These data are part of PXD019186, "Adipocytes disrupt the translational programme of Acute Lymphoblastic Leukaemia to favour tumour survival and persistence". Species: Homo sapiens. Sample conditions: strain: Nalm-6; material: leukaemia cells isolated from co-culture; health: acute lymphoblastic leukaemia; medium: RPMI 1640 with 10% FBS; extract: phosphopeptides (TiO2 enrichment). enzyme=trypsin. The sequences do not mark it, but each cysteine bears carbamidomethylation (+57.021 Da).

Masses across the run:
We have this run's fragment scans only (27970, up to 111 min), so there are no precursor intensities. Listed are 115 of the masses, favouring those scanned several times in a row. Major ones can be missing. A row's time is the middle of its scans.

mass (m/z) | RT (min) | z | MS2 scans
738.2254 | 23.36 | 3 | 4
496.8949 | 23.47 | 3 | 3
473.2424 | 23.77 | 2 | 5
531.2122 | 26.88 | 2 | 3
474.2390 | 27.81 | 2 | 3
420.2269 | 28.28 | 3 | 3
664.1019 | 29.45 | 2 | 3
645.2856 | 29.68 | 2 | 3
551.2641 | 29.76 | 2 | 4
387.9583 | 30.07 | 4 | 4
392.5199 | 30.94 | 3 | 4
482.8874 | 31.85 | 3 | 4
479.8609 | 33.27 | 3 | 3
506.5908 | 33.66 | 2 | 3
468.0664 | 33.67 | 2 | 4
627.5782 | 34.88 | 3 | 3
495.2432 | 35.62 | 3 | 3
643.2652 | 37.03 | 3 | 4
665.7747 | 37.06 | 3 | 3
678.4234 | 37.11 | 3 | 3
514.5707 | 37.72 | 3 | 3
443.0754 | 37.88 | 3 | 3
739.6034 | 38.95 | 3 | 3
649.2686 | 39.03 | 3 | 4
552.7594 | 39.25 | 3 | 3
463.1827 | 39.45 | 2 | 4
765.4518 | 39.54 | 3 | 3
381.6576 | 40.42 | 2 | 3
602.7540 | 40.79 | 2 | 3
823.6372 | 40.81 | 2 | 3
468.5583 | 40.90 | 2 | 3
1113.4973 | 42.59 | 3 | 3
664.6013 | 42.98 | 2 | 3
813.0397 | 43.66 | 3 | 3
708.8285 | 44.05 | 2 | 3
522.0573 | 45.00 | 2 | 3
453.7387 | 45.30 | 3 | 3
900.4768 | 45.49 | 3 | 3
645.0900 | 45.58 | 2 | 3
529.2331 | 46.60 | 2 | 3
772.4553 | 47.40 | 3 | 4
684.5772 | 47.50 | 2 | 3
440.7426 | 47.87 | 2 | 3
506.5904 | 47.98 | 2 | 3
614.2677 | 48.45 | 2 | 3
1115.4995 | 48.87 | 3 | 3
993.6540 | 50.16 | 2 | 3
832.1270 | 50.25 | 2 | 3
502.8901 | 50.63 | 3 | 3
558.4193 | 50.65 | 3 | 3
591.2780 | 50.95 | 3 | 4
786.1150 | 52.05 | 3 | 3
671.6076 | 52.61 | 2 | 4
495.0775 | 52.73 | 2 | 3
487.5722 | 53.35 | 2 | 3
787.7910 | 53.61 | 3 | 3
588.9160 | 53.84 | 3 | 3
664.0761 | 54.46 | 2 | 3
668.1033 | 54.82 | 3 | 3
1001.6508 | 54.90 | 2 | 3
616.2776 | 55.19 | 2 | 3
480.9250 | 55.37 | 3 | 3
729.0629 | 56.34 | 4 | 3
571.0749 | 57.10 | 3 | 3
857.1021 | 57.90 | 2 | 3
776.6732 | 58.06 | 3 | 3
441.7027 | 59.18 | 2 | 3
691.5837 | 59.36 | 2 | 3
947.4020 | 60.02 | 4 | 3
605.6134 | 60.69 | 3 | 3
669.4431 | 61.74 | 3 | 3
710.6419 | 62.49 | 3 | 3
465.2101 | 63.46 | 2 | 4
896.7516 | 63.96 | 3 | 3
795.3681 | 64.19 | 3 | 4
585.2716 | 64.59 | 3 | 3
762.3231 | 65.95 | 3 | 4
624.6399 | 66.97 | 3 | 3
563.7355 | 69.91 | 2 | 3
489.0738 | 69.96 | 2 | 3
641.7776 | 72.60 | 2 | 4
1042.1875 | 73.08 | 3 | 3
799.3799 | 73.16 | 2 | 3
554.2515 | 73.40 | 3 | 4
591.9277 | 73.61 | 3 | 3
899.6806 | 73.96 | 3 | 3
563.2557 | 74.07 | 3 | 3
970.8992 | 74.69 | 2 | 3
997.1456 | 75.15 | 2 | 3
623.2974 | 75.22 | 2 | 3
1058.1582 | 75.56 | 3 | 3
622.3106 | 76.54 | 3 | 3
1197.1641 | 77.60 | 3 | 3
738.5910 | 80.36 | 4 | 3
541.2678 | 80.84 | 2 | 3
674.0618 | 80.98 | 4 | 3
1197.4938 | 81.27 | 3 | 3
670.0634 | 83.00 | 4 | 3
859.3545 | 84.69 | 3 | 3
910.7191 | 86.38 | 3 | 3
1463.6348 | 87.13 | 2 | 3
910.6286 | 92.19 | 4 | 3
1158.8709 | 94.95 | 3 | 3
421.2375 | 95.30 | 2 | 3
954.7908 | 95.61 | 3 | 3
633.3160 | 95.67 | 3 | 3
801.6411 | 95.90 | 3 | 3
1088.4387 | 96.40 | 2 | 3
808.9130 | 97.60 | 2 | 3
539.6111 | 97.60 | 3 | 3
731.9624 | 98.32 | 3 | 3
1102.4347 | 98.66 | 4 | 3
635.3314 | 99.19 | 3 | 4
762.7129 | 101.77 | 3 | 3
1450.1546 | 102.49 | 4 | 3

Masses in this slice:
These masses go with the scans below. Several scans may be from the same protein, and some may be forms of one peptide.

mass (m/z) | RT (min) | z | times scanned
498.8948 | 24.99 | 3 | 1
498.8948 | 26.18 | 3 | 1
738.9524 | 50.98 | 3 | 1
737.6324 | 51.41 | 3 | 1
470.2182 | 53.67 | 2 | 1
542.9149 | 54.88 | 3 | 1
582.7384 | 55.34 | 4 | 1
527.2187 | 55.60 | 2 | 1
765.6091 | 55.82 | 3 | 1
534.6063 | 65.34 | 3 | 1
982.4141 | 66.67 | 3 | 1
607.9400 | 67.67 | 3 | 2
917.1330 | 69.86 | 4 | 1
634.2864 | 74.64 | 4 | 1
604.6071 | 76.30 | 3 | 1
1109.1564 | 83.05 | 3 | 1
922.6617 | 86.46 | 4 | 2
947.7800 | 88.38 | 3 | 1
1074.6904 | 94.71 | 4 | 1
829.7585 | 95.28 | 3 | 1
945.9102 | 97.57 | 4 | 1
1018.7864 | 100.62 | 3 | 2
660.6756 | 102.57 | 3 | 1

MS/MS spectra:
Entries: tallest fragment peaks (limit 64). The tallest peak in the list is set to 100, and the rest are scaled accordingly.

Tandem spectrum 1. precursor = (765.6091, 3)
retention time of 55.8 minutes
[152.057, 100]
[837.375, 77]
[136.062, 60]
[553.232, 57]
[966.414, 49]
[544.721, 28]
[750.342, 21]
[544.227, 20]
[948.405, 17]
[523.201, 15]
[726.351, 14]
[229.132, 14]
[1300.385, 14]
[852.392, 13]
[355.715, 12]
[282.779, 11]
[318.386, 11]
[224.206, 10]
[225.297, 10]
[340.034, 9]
Putative peptide: LDHGEES(ph)NES(ph)AESSSNWEK
Probability correct: 60%
Ion assignments: [(750.342, "y6"), (837.375, "y7"), (948.405, "y8-H2O"), (966.414, "y8")]

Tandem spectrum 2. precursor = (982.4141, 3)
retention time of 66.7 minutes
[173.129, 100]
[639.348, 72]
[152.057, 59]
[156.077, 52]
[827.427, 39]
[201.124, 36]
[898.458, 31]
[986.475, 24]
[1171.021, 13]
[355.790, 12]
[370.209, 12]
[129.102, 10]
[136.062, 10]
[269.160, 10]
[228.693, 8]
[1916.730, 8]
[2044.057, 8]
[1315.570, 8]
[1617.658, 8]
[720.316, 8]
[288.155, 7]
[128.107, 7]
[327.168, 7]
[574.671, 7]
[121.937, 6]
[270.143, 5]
Putative peptide: TVSSDGCST(ph)PSREEGGCSLASTPATTLH
Probability correct: 25%
Other contenders: TVSSDGCSTPSREEGGCS(ph)LASTPATTLH (prob. 20%); TVSSDGCSTPS(ph)REEGGCSLASTPATTLH (prob. 20%); TVSSDGCS(ph)TPSREEGGCSLASTPATTLH (prob. 15%)
Same sequence; the site is what is uncertain.
Ion assignments for the leading candidate: [(156.077, "y1"), (173.129, "a2"), (201.124, "b2"), (269.160, "y2"), (270.143, "b3-H2O"), (288.155, "b3"), (370.209, "y3"), (639.348, "y6"), (827.427, "y8"), (898.458, "y9")]

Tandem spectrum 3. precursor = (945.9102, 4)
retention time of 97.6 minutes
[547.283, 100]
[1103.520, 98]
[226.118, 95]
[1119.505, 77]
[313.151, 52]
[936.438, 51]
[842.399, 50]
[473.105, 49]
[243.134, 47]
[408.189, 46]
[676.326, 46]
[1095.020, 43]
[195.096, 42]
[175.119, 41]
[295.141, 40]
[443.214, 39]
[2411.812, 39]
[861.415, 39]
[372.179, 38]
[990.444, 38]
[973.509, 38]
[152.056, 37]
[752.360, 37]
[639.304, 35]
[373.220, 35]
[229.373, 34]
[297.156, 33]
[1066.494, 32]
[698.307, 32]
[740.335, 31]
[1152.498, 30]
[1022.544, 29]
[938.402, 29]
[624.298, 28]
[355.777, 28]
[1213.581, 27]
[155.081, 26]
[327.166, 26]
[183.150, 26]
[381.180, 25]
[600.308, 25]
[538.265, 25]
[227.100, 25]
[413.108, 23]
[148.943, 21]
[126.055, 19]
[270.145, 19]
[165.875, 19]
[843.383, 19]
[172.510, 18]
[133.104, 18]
Putative peptide: IEEAPEATPQPSQPGPSS(ph)PISLS(ph)AEEENAEGEVSR via the M+1 peak
Probability correct: 20%
Other contenders: IEEAPEATPQPSQPGPSS(ph)PIS(ph)LSAEEENAEGEVSR via the M+1 peak (prob. 15%); IEEAPEATPQPSQPGPS(ph)S(ph)PISLSAEEENAEGEVSR via the M+1 peak (prob. 15%); IEEAPEATPQPSQPGPSSPIS(ph)LS(ph)AEEENAEGEVSR via the M+1 peak (prob. 5%)
Same sequence; the site is what is uncertain.
Ion assignments for the leading candidate: [(175.119, "y1"), (243.134, "b2"), (270.145, "int. ATP"), (295.141, "int. QPS-H2O"), (313.151, "int. QPS"), (327.166, "int. TPQ"), (372.179, "b3"), (443.214, "b4"), (538.265, "int. PQPSQ"), (547.283, "y5"), (624.298, "int. PEATPQ"), (676.326, "y6"), (740.335, "b7"), (843.383, "y8-H2O"), (861.415, "y8"), (990.444, "y9"), (1066.494, "b10"), (1119.505, "y10"), (1152.498, "y22-H3PO4^2+")]

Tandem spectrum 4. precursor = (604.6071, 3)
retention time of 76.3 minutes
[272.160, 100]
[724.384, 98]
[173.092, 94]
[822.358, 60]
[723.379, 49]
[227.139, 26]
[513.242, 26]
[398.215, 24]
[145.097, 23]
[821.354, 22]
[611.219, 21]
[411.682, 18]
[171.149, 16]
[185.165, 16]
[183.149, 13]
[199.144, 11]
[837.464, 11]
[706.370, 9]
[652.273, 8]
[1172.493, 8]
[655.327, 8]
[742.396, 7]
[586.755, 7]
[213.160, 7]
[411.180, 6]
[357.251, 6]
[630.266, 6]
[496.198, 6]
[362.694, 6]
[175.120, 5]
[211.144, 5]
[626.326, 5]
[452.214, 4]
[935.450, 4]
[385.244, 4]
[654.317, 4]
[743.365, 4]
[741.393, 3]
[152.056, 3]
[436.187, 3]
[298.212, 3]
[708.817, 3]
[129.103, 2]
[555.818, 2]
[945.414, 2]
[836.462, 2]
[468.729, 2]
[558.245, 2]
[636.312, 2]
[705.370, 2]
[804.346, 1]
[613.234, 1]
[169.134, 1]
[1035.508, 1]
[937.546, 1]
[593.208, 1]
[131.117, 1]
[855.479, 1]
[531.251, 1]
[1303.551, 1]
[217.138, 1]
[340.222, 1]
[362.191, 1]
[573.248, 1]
Putative peptide: VVVLMGS(ph)TSDLGHCEK
Probability correct: 60%
Other contenders: VVVLMGST(ph)SDLGHCEK (prob. 25%)
Same sequence; the site is what is uncertain.
Ion assignments for the leading candidate: [(129.103, "y1-H2O"), (171.149, "a2"), (199.144, "b2"), (298.212, "b3"), (436.187, "y3"), (558.245, "y10-H3PO4^2+"), (573.248, "y4"), (586.755, "y11-H3PO4^2+"), (613.234, "y5-NH3"), (630.266, "y5"), (652.273, "y12-H3PO4^2+"), (708.817, "y13-H3PO4^2+"), (945.414, "y8"), (1172.493, "y11-H3PO4"), (1303.551, "y12-H3PO4")]

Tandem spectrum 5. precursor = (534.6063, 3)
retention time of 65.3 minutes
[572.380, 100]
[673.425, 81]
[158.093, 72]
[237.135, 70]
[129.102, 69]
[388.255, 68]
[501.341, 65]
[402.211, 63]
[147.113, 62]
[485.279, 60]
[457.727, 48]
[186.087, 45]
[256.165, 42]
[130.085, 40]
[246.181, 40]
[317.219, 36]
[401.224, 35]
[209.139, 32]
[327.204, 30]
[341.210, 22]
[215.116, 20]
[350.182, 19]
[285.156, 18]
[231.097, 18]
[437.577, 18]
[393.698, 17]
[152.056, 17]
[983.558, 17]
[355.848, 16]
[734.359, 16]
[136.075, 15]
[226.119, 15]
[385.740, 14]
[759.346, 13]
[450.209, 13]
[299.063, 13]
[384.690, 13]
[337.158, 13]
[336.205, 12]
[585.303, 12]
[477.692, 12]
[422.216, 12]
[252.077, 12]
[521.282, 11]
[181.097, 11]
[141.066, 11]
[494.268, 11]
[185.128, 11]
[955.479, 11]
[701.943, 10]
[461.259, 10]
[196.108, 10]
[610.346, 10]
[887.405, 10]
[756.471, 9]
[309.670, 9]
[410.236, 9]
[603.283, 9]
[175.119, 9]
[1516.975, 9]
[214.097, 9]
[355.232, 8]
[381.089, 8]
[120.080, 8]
Putative peptide: NAVHVS(ph)GSPTALAAVK
Probability correct: 50%
Other contenders: NAVHVSGS(ph)PTALAAVK (prob. 45%)
Same sequence; the site is what is uncertain.
Ion assignments for the leading candidate: [(129.102, "y1-H2O"), (130.085, "y1-NH3"), (147.113, "y1"), (158.093, "a2"), (185.128, "int. AL"), (186.087, "b2"), (209.139, "int. VH-CO"), (237.135, "int. VH"), (246.181, "y2"), (256.165, "int. ALA"), (285.156, "b3"), (317.219, "y3"), (327.204, "int. ALAA"), (336.205, "int. VHV"), (355.232, "int. LAAV"), (385.740, "y8^2+"), (388.255, "y4"), (422.216, "b4"), (501.341, "y5"), (521.282, "b5"), (572.380, "y6"), (610.346, "y13-H3PO4^2+"), (673.425, "y7"), (734.359, "b8-H3PO4"), (983.558, "y11-H3PO4")]

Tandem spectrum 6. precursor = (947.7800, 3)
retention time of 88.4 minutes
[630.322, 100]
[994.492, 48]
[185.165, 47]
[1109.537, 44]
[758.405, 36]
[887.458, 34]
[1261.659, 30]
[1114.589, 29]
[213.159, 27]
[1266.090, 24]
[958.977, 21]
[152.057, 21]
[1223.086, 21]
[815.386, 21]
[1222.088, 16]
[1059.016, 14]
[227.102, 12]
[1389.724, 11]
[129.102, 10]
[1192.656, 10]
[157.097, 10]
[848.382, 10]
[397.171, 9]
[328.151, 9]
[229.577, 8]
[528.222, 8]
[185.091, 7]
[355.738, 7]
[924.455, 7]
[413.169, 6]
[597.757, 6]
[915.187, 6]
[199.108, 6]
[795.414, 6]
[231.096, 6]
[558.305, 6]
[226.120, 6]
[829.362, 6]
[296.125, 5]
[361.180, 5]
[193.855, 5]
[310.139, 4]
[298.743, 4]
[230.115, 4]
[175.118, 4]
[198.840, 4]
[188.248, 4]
Putative peptide: LVSPETEAS(ph)EESLQFNLEKPATGER
Probability correct: 95%
Ion assignments: [(157.097, "int. SP-CO"), (175.118, "y1"), (185.091, "int. SP"), (185.165, "a2"), (199.108, "int. PE-CO"), (213.159, "b2"), (227.102, "int. PE"), (230.115, "int. ATG"), (231.096, "int. ET"), (310.139, "int. PET-H2O"), (328.151, "int. PET"), (361.180, "y3"), (630.322, "y6"), (758.405, "y7"), (795.414, "y14^2+"), (887.458, "y8"), (924.455, "y16^2+"), (958.977, "y17-H3PO4^2+"), (994.492, "y18-H3PO4^2+"), (1059.016, "y19-H3PO4^2+"), (1109.537, "y20-H3PO4^2+"), (1114.589, "y10"), (1261.659, "y11"), (1266.090, "y23-H3PO4^2+"), (1389.724, "y12")]

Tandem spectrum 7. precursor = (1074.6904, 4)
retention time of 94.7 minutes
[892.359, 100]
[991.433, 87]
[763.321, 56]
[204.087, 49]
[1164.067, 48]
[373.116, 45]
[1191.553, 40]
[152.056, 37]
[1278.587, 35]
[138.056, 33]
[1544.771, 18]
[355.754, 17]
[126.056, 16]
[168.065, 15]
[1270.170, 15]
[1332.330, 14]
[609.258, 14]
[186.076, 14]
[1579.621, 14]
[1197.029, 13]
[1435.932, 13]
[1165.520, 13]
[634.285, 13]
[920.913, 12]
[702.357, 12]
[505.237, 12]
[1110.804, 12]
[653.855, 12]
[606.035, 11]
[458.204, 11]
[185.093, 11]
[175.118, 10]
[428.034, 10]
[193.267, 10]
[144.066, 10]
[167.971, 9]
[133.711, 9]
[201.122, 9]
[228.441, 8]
Putative peptide: LSSSEETESTQCCPGS(ph)PVAQTESPCDLSSIVEEENTDR
Probability correct: 15%
Other contenders: LSSSEETESTQCCPGSPVAQTES(ph)PCDLSSIVEEENTDR (prob. 15%); LSS(ph)SEETESTQCCPGSPVAQTESPCDLSSIVEEENTDR (prob. 5%); LSSS(ph)EETESTQCCPGSPVAQTESPCDLSSIVEEENTDR (prob. 5%)
Same sequence; the site is what is uncertain.
Ion assignments for the leading candidate: [(175.118, "y1"), (185.093, "int. SP"), (201.122, "b2"), (373.116, "int. PCD"), (505.237, "y4"), (634.285, "y5"), (763.321, "y6"), (892.359, "y7"), (991.433, "y8"), (1191.553, "y10"), (1278.587, "y11")]

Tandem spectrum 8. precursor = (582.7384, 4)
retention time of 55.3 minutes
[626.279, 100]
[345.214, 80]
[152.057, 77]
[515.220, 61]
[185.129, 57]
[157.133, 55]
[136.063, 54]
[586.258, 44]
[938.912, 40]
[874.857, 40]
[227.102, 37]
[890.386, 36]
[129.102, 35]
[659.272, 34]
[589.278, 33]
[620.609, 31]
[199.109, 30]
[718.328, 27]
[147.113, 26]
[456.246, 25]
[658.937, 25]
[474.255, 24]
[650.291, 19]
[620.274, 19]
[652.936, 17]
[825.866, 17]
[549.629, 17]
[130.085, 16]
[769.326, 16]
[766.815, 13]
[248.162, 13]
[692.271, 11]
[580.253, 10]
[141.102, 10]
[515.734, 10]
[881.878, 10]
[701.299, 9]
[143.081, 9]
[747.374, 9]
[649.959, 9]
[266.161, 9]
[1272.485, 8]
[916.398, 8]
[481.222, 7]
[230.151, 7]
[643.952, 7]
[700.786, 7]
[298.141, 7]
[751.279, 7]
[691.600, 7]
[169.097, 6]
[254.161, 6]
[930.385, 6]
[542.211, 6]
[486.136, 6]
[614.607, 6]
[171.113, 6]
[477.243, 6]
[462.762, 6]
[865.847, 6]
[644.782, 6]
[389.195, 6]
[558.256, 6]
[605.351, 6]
Putative peptide: IAAPELHKGDS(ph)DS(ph)EEDEPTK
Probability correct: 99%
Ion assignments: [(129.102, "y1-H2O"), (130.085, "y1-NH3"), (147.113, "y1"), (157.133, "a2"), (185.129, "b2"), (230.151, "y2-H2O"), (248.162, "y2"), (298.141, "int. APE"), (345.214, "y3"), (456.246, "y4-H2O"), (474.255, "y4"), (477.243, "int. PELH"), (589.278, "y5"), (691.600, "y17^3+"), (701.299, "y6-NH3"), (718.328, "y6"), (874.857, "y15-H3PO4^2+"), (916.398, "y8-H3PO4")]

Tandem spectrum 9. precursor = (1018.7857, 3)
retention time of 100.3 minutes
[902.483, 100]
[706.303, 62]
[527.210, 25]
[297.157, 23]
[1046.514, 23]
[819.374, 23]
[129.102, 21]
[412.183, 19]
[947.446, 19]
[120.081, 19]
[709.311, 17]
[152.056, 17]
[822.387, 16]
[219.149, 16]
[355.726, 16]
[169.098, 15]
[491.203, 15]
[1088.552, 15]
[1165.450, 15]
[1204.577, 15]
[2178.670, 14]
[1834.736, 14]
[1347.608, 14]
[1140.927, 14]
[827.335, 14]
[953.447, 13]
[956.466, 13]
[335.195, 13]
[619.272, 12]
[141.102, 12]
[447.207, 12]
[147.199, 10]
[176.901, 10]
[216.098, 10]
Putative peptide: FVPAENDS(ph)ILMNPAQDGEVQLSQNDDK
Probability correct: 90%
Ion assignments: [(120.081, "immonium F"), (129.102, "y1-H2O"), (219.149, "a2"), (297.157, "int. PAQ"), (412.183, "int. PAEN"), (527.210, "int. PAEND"), (619.272, "y5"), (706.303, "y6"), (822.387, "y15^2+"), (947.446, "y8"), (1046.514, "y9"), (1347.608, "y12")]

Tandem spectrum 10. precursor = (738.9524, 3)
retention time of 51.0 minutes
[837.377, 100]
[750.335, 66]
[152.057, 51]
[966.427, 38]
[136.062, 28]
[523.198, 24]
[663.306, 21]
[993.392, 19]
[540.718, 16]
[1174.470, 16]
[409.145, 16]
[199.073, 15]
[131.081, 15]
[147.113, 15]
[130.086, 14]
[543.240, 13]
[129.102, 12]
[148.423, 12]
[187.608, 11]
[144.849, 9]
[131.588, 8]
Putative peptide: LDHGEES(ph)NESAESSSNWEK
Probability correct: 80%
Other contenders: LDHGEESNES(ph)AESSSNWEK (prob. 5%)
Same sequence; the site is what is uncertain.
Ion assignments for the leading candidate: [(129.102, "y1-H2O"), (130.086, "y1-NH3"), (147.113, "y1"), (540.718, "b10-H3PO4^2+"), (663.306, "y5"), (750.335, "y6"), (837.377, "y7"), (966.427, "y8"), (993.392, "b9-H3PO4")]

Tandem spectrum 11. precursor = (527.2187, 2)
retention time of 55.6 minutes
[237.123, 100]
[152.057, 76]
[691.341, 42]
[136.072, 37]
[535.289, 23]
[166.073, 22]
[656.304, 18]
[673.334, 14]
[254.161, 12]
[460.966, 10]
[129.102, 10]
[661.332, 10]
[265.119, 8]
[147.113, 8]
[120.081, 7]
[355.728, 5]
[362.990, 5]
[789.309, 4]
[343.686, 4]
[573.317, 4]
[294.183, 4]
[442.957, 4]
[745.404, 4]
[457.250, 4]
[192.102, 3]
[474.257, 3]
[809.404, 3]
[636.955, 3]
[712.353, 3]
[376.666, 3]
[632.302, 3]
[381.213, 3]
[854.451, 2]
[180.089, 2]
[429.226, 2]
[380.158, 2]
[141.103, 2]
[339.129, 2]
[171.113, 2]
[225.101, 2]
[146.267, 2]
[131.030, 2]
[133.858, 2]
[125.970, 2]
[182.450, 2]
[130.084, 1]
Putative peptide: TYSS(ph)PGSFK
Probability correct: 60%
Other contenders: TYS(ph)SPGSFK (prob. 40%)
Same sequence; the site is what is uncertain.
Ion assignments for the leading candidate: [(120.081, "immonium F"), (129.102, "y1-H2O"), (130.084, "y1-NH3"), (147.113, "y1"), (237.123, "a2"), (265.119, "b2"), (294.183, "y2"), (381.213, "y3"), (535.289, "y5"), (691.341, "y7-H3PO4")]

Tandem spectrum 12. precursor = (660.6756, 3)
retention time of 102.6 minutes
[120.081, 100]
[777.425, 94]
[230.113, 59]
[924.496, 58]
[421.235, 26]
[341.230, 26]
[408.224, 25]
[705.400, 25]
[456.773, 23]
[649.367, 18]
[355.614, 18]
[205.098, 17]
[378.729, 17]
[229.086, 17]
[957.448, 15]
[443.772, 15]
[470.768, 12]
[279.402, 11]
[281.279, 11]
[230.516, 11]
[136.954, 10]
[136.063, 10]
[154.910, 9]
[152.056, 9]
Putative peptide: ALRPPTS(ph)PGVFGALQNFK
Probability correct: 75%
Other contenders: ALRPPT(ph)SPGVFGALQNFK (prob. 10%)
Same sequence; the site is what is uncertain.
Ion assignments for the leading candidate: [(120.081, "immonium F"), (205.098, "int. FG"), (341.230, "b3"), (408.224, "y3"), (649.367, "y5"), (705.400, "b7-H3PO4"), (777.425, "y7"), (924.496, "y8"), (957.448, "b9")]

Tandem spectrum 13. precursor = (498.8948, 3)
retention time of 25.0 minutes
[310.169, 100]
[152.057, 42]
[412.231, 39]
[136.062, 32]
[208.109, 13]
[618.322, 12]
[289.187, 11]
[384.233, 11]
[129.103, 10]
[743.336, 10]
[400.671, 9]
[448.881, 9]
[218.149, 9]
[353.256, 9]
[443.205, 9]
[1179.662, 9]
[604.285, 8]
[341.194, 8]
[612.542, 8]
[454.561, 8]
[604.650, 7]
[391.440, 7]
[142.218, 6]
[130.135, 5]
Putative peptide: RPSASS(ph)PNNNTAAK
Probability correct: 80%
Other contenders: RPSAS(ph)SPNNNTAAK (prob. 10%)
Same sequence; the site is what is uncertain.
Ion assignments for the leading candidate: [(129.103, "y1-H2O"), (218.149, "y2"), (289.187, "y3"), (341.194, "b3"), (384.233, "a4"), (412.231, "b4"), (618.322, "y6")]

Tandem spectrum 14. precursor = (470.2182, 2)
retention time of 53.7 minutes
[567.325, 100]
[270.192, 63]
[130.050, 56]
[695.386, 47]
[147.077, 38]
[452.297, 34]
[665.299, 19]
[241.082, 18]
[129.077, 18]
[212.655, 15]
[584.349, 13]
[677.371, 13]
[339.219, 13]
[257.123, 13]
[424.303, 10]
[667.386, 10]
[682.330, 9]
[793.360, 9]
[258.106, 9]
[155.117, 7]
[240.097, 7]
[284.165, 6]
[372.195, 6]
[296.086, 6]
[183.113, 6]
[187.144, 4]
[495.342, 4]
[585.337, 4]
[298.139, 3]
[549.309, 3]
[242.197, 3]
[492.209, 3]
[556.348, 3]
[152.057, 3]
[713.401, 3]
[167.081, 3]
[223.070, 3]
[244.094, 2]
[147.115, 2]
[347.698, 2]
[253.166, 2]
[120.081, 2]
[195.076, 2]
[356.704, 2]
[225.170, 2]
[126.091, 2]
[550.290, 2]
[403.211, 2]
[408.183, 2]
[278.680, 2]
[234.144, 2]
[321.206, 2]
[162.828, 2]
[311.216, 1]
Putative peptide: RIS(ph)LDQQ
Probability correct: 90%
Ion assignments: [(130.050, "y1-NH3"), (147.077, "y1"), (242.197, "a2"), (244.094, "int. DQ"), (253.166, "b2-NH3"), (257.123, "y2-H2O"), (258.106, "y2-NH3"), (270.192, "b2"), (284.165, "b5-H3PO4^2+"), (339.219, "b3-H3PO4"), (452.297, "b4-H3PO4"), (567.325, "b5-H3PO4"), (665.299, "b5"), (695.386, "b6-H3PO4"), (793.360, "b6")]

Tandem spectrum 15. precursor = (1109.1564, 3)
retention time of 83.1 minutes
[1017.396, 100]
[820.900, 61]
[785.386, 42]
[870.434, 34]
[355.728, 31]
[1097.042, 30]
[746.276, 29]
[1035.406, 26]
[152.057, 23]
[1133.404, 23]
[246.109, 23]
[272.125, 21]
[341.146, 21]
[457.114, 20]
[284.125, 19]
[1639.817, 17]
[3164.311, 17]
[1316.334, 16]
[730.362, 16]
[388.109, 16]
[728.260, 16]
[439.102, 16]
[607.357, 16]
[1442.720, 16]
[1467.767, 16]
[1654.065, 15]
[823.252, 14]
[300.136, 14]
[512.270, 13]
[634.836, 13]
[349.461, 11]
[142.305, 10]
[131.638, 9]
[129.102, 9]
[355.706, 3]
Putative peptide: KYTELPHGAISEDQAVGPADIPCDSTGQTST(ph)
Probability correct: 25%
Other contenders: KYTELPHGAISEDQAVGPADIPCDSTGQTS(ph)T (prob. 15%); KYTELPHGAISEDQAVGPADIPCDSTGQT(ph)ST (prob. 10%); KYTELPHGAISEDQAVGPADIPCDS(ph)TGQTST (prob. 5%)
Same sequence; the site is what is uncertain.
Ion assignments for the leading candidate: [(246.109, "int. STG"), (284.125, "int. PAD"), (341.146, "int. GPAD"), (388.109, "y3"), (785.386, "b14^2+"), (820.900, "b15^2+"), (870.434, "b16^2+"), (1035.406, "y10-H3PO4"), (1097.042, "b21^2+"), (1133.404, "y10")]

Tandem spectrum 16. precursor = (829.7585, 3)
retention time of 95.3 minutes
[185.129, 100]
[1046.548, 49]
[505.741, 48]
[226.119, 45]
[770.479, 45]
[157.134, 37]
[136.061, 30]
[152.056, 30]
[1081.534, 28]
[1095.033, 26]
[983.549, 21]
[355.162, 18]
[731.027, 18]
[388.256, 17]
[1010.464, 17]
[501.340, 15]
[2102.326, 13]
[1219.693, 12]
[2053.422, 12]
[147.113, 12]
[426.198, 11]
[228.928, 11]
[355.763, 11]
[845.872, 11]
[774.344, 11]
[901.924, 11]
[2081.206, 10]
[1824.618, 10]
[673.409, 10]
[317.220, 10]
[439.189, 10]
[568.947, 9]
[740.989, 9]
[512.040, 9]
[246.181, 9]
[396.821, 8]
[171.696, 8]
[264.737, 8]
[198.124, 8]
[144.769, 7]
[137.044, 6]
Putative peptide: IAIPQEAYNAVHVSGS(ph)PTALAAVK
Probability correct: 75%
Other contenders: IAIPQEAYNAVHVS(ph)GSPTALAAVK (prob. 15%)
Same sequence; the site is what is uncertain.
Ion assignments for the leading candidate: [(147.113, "y1"), (157.134, "a2"), (185.129, "b2"), (198.124, "int. PQ-CO"), (226.119, "int. PQ"), (246.181, "y2"), (317.220, "y3"), (355.162, "int. PQE"), (388.256, "y4"), (426.198, "int. PQEA"), (501.340, "y5"), (770.479, "y8"), (983.549, "y11-H3PO4"), (1046.548, "y21-H3PO4^2+"), (1081.534, "y11"), (1219.693, "y13-H3PO4")]

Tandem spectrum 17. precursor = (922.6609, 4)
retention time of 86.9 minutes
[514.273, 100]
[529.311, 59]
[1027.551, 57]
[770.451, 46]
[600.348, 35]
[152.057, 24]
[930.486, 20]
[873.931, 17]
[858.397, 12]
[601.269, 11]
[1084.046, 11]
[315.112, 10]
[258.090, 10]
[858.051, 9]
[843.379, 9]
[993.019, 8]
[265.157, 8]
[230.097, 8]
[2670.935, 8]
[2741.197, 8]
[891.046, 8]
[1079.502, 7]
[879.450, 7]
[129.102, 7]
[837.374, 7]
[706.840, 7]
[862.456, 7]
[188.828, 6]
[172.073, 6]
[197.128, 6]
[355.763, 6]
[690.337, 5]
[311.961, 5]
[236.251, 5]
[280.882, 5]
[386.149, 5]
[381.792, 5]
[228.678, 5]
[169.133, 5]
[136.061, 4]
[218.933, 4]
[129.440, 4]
Putative peptide: ENS(ph)GPVENGVSDQEGEEQAREPELPCGLAPAVSR
Probability correct: 40%
Other contenders: ENSGPVENGVS(ph)DQEGEEQAREPELPCGLAPAVSR (prob. 20%)
Same sequence; the site is what is uncertain.
Ion assignments for the leading candidate: [(169.133, "int. PV-CO"), (172.073, "int. NG"), (197.128, "int. PV"), (230.097, "int. PC-CO"), (258.090, "int. PC"), (265.157, "y5^2+"), (315.112, "int. PCG"), (514.273, "y10^2+"), (529.311, "y5"), (600.348, "y6"), (770.451, "y8"), (930.486, "y9")]

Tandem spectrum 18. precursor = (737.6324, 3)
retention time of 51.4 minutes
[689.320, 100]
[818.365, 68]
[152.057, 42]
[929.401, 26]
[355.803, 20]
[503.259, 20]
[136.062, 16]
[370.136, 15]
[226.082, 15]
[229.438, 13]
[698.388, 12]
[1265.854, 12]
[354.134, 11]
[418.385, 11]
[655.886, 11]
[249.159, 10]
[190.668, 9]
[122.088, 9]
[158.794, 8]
Putative peptide: ENSGPVENGVS(ph)DQEGEEQAR
Probability correct: 35%
Other contenders: ENS(ph)GPVENGVSDQEGEEQAR (prob. 25%)
Same sequence; the site is what is uncertain.
Ion assignments for the leading candidate: [(226.082, "b2-H2O"), (370.136, "b4-H2O"), (503.259, "y4"), (689.320, "y6"), (818.365, "y7"), (929.401, "y8-NH3")]

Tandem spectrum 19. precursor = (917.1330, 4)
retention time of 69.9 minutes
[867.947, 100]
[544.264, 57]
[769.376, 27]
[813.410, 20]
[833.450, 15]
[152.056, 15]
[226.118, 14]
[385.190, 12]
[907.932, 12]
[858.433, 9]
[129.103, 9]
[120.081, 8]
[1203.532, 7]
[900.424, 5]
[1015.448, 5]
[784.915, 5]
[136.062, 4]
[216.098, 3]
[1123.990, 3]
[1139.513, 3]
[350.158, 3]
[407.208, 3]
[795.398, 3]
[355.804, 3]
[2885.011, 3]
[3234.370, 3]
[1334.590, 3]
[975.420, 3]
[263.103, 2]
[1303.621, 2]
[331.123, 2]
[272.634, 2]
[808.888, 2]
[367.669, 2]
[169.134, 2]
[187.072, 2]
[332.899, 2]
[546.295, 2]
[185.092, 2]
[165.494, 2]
Putative peptide: GSGEKPVSAPGDDTESLHS(ph)QGEEEFDMPQPPHGH
Probability correct: 25%
Other contenders: GSGEKPVSAPGDDTES(ph)LHSQGEEEFDMPQPPHGH (prob. 20%); GSGEKPVSAPGDDT(ph)ESLHSQGEEEFDMPQPPHGH (prob. 15%)
Same sequence; the site is what is uncertain.
Ion assignments for the leading candidate: [(120.081, "immonium F"), (187.072, "int. GE"), (226.118, "int. PQ"), (263.103, "int. FD"), (272.634, "y5^2+"), (331.123, "b4"), (350.158, "y3"), (385.190, "y7^2+"), (407.208, "b9^2+"), (544.264, "y5"), (769.376, "y7"), (795.398, "b9-H2O"), (813.410, "b9"), (900.424, "y8"), (1015.448, "y9"), (1203.532, "b24-H3PO4^2+"), (1334.590, "b26-H3PO4^2+")]

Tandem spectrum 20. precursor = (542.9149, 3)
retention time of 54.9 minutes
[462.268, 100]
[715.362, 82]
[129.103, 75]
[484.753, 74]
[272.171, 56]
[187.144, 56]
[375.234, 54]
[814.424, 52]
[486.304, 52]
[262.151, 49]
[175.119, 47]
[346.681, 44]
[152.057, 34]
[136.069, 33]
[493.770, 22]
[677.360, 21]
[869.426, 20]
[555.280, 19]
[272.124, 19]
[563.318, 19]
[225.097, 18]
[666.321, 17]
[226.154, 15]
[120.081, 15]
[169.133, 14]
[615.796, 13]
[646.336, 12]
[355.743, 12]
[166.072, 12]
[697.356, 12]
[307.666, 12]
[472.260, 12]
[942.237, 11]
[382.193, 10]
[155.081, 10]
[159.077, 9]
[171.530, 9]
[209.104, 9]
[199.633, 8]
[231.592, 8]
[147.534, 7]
Putative peptide: LMHSSS(ph)LNNTSISR
Probability correct: 55%
Other contenders: LMHSS(ph)SLNNTSISR (prob. 20%); LMHS(ph)SSLNNTSISR (prob. 20%)
Same sequence; the site is what is uncertain.
Ion assignments for the leading candidate: [(175.119, "y1"), (262.151, "y2"), (375.234, "y3"), (382.193, "b3"), (462.268, "y4"), (563.318, "y5"), (677.360, "y6")]

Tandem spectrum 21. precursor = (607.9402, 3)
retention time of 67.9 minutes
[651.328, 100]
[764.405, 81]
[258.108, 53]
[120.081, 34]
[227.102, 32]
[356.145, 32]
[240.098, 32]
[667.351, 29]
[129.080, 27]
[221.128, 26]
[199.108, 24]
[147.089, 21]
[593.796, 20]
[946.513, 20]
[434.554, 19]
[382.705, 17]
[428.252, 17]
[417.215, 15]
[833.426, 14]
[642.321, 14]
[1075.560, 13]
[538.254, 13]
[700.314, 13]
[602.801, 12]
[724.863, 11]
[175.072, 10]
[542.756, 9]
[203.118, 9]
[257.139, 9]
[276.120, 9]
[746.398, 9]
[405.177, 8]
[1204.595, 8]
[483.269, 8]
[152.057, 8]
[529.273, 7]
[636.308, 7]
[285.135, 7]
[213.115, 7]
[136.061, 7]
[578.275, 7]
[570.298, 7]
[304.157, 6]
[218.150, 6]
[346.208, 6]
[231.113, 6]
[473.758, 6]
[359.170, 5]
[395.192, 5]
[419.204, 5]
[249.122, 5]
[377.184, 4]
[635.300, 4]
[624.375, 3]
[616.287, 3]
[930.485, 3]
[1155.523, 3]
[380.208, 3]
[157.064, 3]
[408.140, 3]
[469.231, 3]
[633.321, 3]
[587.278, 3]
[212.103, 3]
Putative peptide: SSTFPEELS(ph)PPSHQAK
Probability correct: 99%
Ion assignments: [(120.081, "immonium F"), (175.072, "b2"), (199.108, "int. PE-CO"), (218.150, "y2"), (221.128, "int. TF-CO"), (227.102, "int. PE"), (231.113, "int. TF-H2O"), (249.122, "int. TF"), (258.108, "b3-H2O"), (276.120, "b3"), (346.208, "y3"), (356.145, "int. PEE"), (382.705, "y7^2+"), (405.177, "b4-H2O"), (417.215, "y8-H3PO4^2+"), (419.204, "int. PPSH"), (469.231, "int. PEEL"), (473.758, "y9-H3PO4^2+"), (483.269, "y4"), (570.298, "y5"), (587.278, "y10^2+"), (602.801, "y11-H3PO4^2+"), (651.328, "y12-H3PO4^2+"), (667.351, "y6"), (700.314, "y12^2+"), (724.863, "y13-H3PO4^2+"), (746.398, "y7-H2O"), (764.405, "y7"), (833.426, "y8-H3PO4"), (946.513, "y9-H3PO4"), (1075.560, "y10-H3PO4"), (1155.523, "y10-H2O"), (1204.595, "y11-H3PO4")]

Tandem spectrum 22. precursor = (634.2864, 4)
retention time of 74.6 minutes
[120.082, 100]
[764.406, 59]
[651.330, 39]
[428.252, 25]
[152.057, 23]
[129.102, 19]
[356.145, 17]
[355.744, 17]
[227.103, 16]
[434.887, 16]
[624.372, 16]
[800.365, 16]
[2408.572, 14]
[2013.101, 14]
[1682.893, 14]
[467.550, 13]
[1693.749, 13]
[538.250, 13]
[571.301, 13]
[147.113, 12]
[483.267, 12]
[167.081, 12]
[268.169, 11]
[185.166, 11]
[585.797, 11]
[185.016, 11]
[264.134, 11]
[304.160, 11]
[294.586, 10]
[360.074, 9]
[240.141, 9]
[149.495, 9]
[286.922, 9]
Putative peptide: APVPSTCSSTFPEELS(ph)PPSHQAK
Probability correct: 90%
Ion assignments: [(120.082, "immonium F"), (129.102, "y1-H2O"), (147.113, "y1"), (227.103, "int. PE"), (268.169, "b3"), (356.145, "int. PEE"), (483.267, "y4"), (651.330, "y12-H3PO4^2+"), (764.406, "y7"), (800.365, "b8")]

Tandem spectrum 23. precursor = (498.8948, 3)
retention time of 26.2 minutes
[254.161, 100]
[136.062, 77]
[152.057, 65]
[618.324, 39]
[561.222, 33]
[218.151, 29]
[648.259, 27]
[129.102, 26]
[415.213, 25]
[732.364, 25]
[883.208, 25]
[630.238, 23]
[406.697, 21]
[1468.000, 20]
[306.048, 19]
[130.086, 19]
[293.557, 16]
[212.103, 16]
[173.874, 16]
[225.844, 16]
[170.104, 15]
Putative peptide: RPS(ph)ASSPNNNTAAK
Probability correct: 60%
Other contenders: RPSASS(ph)PNNNTAAK (prob. 20%); RPSAS(ph)SPNNNTAAK (prob. 10%)
Same sequence; the site is what is uncertain.
Ion assignments for the leading candidate: [(129.102, "y1-H2O"), (130.086, "y1-NH3"), (212.103, "int. PN"), (218.151, "y2"), (254.161, "b2"), (406.697, "y8-NH3^2+"), (415.213, "y8^2+"), (561.222, "b5-H2O"), (618.324, "y6"), (648.259, "b6-H2O"), (732.364, "y7")]

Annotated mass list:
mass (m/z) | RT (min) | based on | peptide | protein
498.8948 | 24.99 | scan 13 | RPSASS(ph)PNNNTAAK (site uncertain) | PHF2
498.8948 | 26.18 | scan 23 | RPS(ph)ASSPNNNTAAK (site uncertain) | PHF2
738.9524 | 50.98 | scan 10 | LDHGEES(ph)NESAESSSNWEK (site uncertain) | SMARCAD1
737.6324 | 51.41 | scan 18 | ENSGPVENGVS(ph)DQEGEEQAR (only a guess) | GEMIN5, if the peptide is right
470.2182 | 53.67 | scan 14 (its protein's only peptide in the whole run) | RIS(ph)LDQQ | RCHY1 (rests on one peptide)
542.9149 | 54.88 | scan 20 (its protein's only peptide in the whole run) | LMHSSS(ph)LNNTSISR (site uncertain) | PDE4B (rests on one peptide)
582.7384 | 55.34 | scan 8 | IAAPELHKGDS(ph)DS(ph)EEDEPTK | PRCC
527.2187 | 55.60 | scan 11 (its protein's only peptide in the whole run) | TYSS(ph)PGSFK (site uncertain) | ZCCHC7 (rests on one peptide)
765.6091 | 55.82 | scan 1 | LDHGEES(ph)NES(ph)AESSSNWEK (uncertain) | SMARCAD1, if the peptide is right
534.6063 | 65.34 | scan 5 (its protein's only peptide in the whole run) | NAVHVS(ph)GSPTALAAVK (site uncertain) | QRICH1 (rests on one peptide)
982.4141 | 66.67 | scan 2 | TVSSDGCST(ph)PSREEGGCSLASTPATTLH (only a guess) | TP53BP1, if the peptide is right
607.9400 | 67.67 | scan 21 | SSTFPEELS(ph)PPSHQAK | NUMA1
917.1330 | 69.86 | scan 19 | GSGEKPVSAPGDDTESLHS(ph)QGEEEFDMPQPPHGH (only a guess) | TP53BP1, if the peptide is right
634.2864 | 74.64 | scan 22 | APVPSTCSSTFPEELS(ph)PPSHQAK | NUMA1
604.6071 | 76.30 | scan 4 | VVVLMGS(ph)TSDLGHCEK (site uncertain) | PAICS
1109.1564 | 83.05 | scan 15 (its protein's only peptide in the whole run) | KYTELPHGAISEDQAVGPADIPCDSTGQTST(ph) (only a guess) | DCTPP1, if the peptide is right (rests on one peptide)
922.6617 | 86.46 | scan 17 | ENS(ph)GPVENGVSDQEGEEQAREPELPCGLAPAVSR (only a guess) | GEMIN5, if the peptide is right
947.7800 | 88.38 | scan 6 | LVSPETEAS(ph)EESLQFNLEKPATGER | TP53BP1
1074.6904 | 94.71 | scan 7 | LSSSEETESTQCCPGS(ph)PVAQTESPCDLSSIVEEENTDR (only a guess) | AKAP13, if the peptide is right
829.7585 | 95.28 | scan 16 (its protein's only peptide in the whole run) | IAIPQEAYNAVHVSGS(ph)PTALAAVK (site uncertain) | QRICH1 (rests on one peptide)
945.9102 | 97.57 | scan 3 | IEEAPEATPQPSQPGPSS(ph)PISLS(ph)AEEENAEGEVSR via the M+1 peak (only a guess) | SMARCAD1, if the peptide is right
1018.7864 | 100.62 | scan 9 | FVPAENDS(ph)ILMNPAQDGEVQLSQNDDK | TP53BP1
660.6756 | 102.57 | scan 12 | ALRPPTS(ph)PGVFGALQNFK (site uncertain) | PHF2

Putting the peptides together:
- Scans 5 and 16: 2 peptides of Transcriptional regulator QRICH1 (QRICH1, Q2TAL8). These scans cover residues 330-353 of its 776 residues.
- Scans 6 and 9: 2 peptides of TP53-binding protein 1 (TP53BP1, Q12888). These scans cover residues 559-585 and 991-1015 of its 1972 residues. Scans 2 and 19 may belong here too.
- Scans 12, 13 and 23: 2 peptides of Lysine-specific demethylase PHF2 (PHF2, O75151). These scans cover residues 649-666 and 1054-1067 of its 1096 residues.
- Scans 21 and 22: 2 peptides of Nuclear mitotic apparatus protein 1 (NUMA1, Q14980). These scans cover residues 154-176 of its 2115 residues.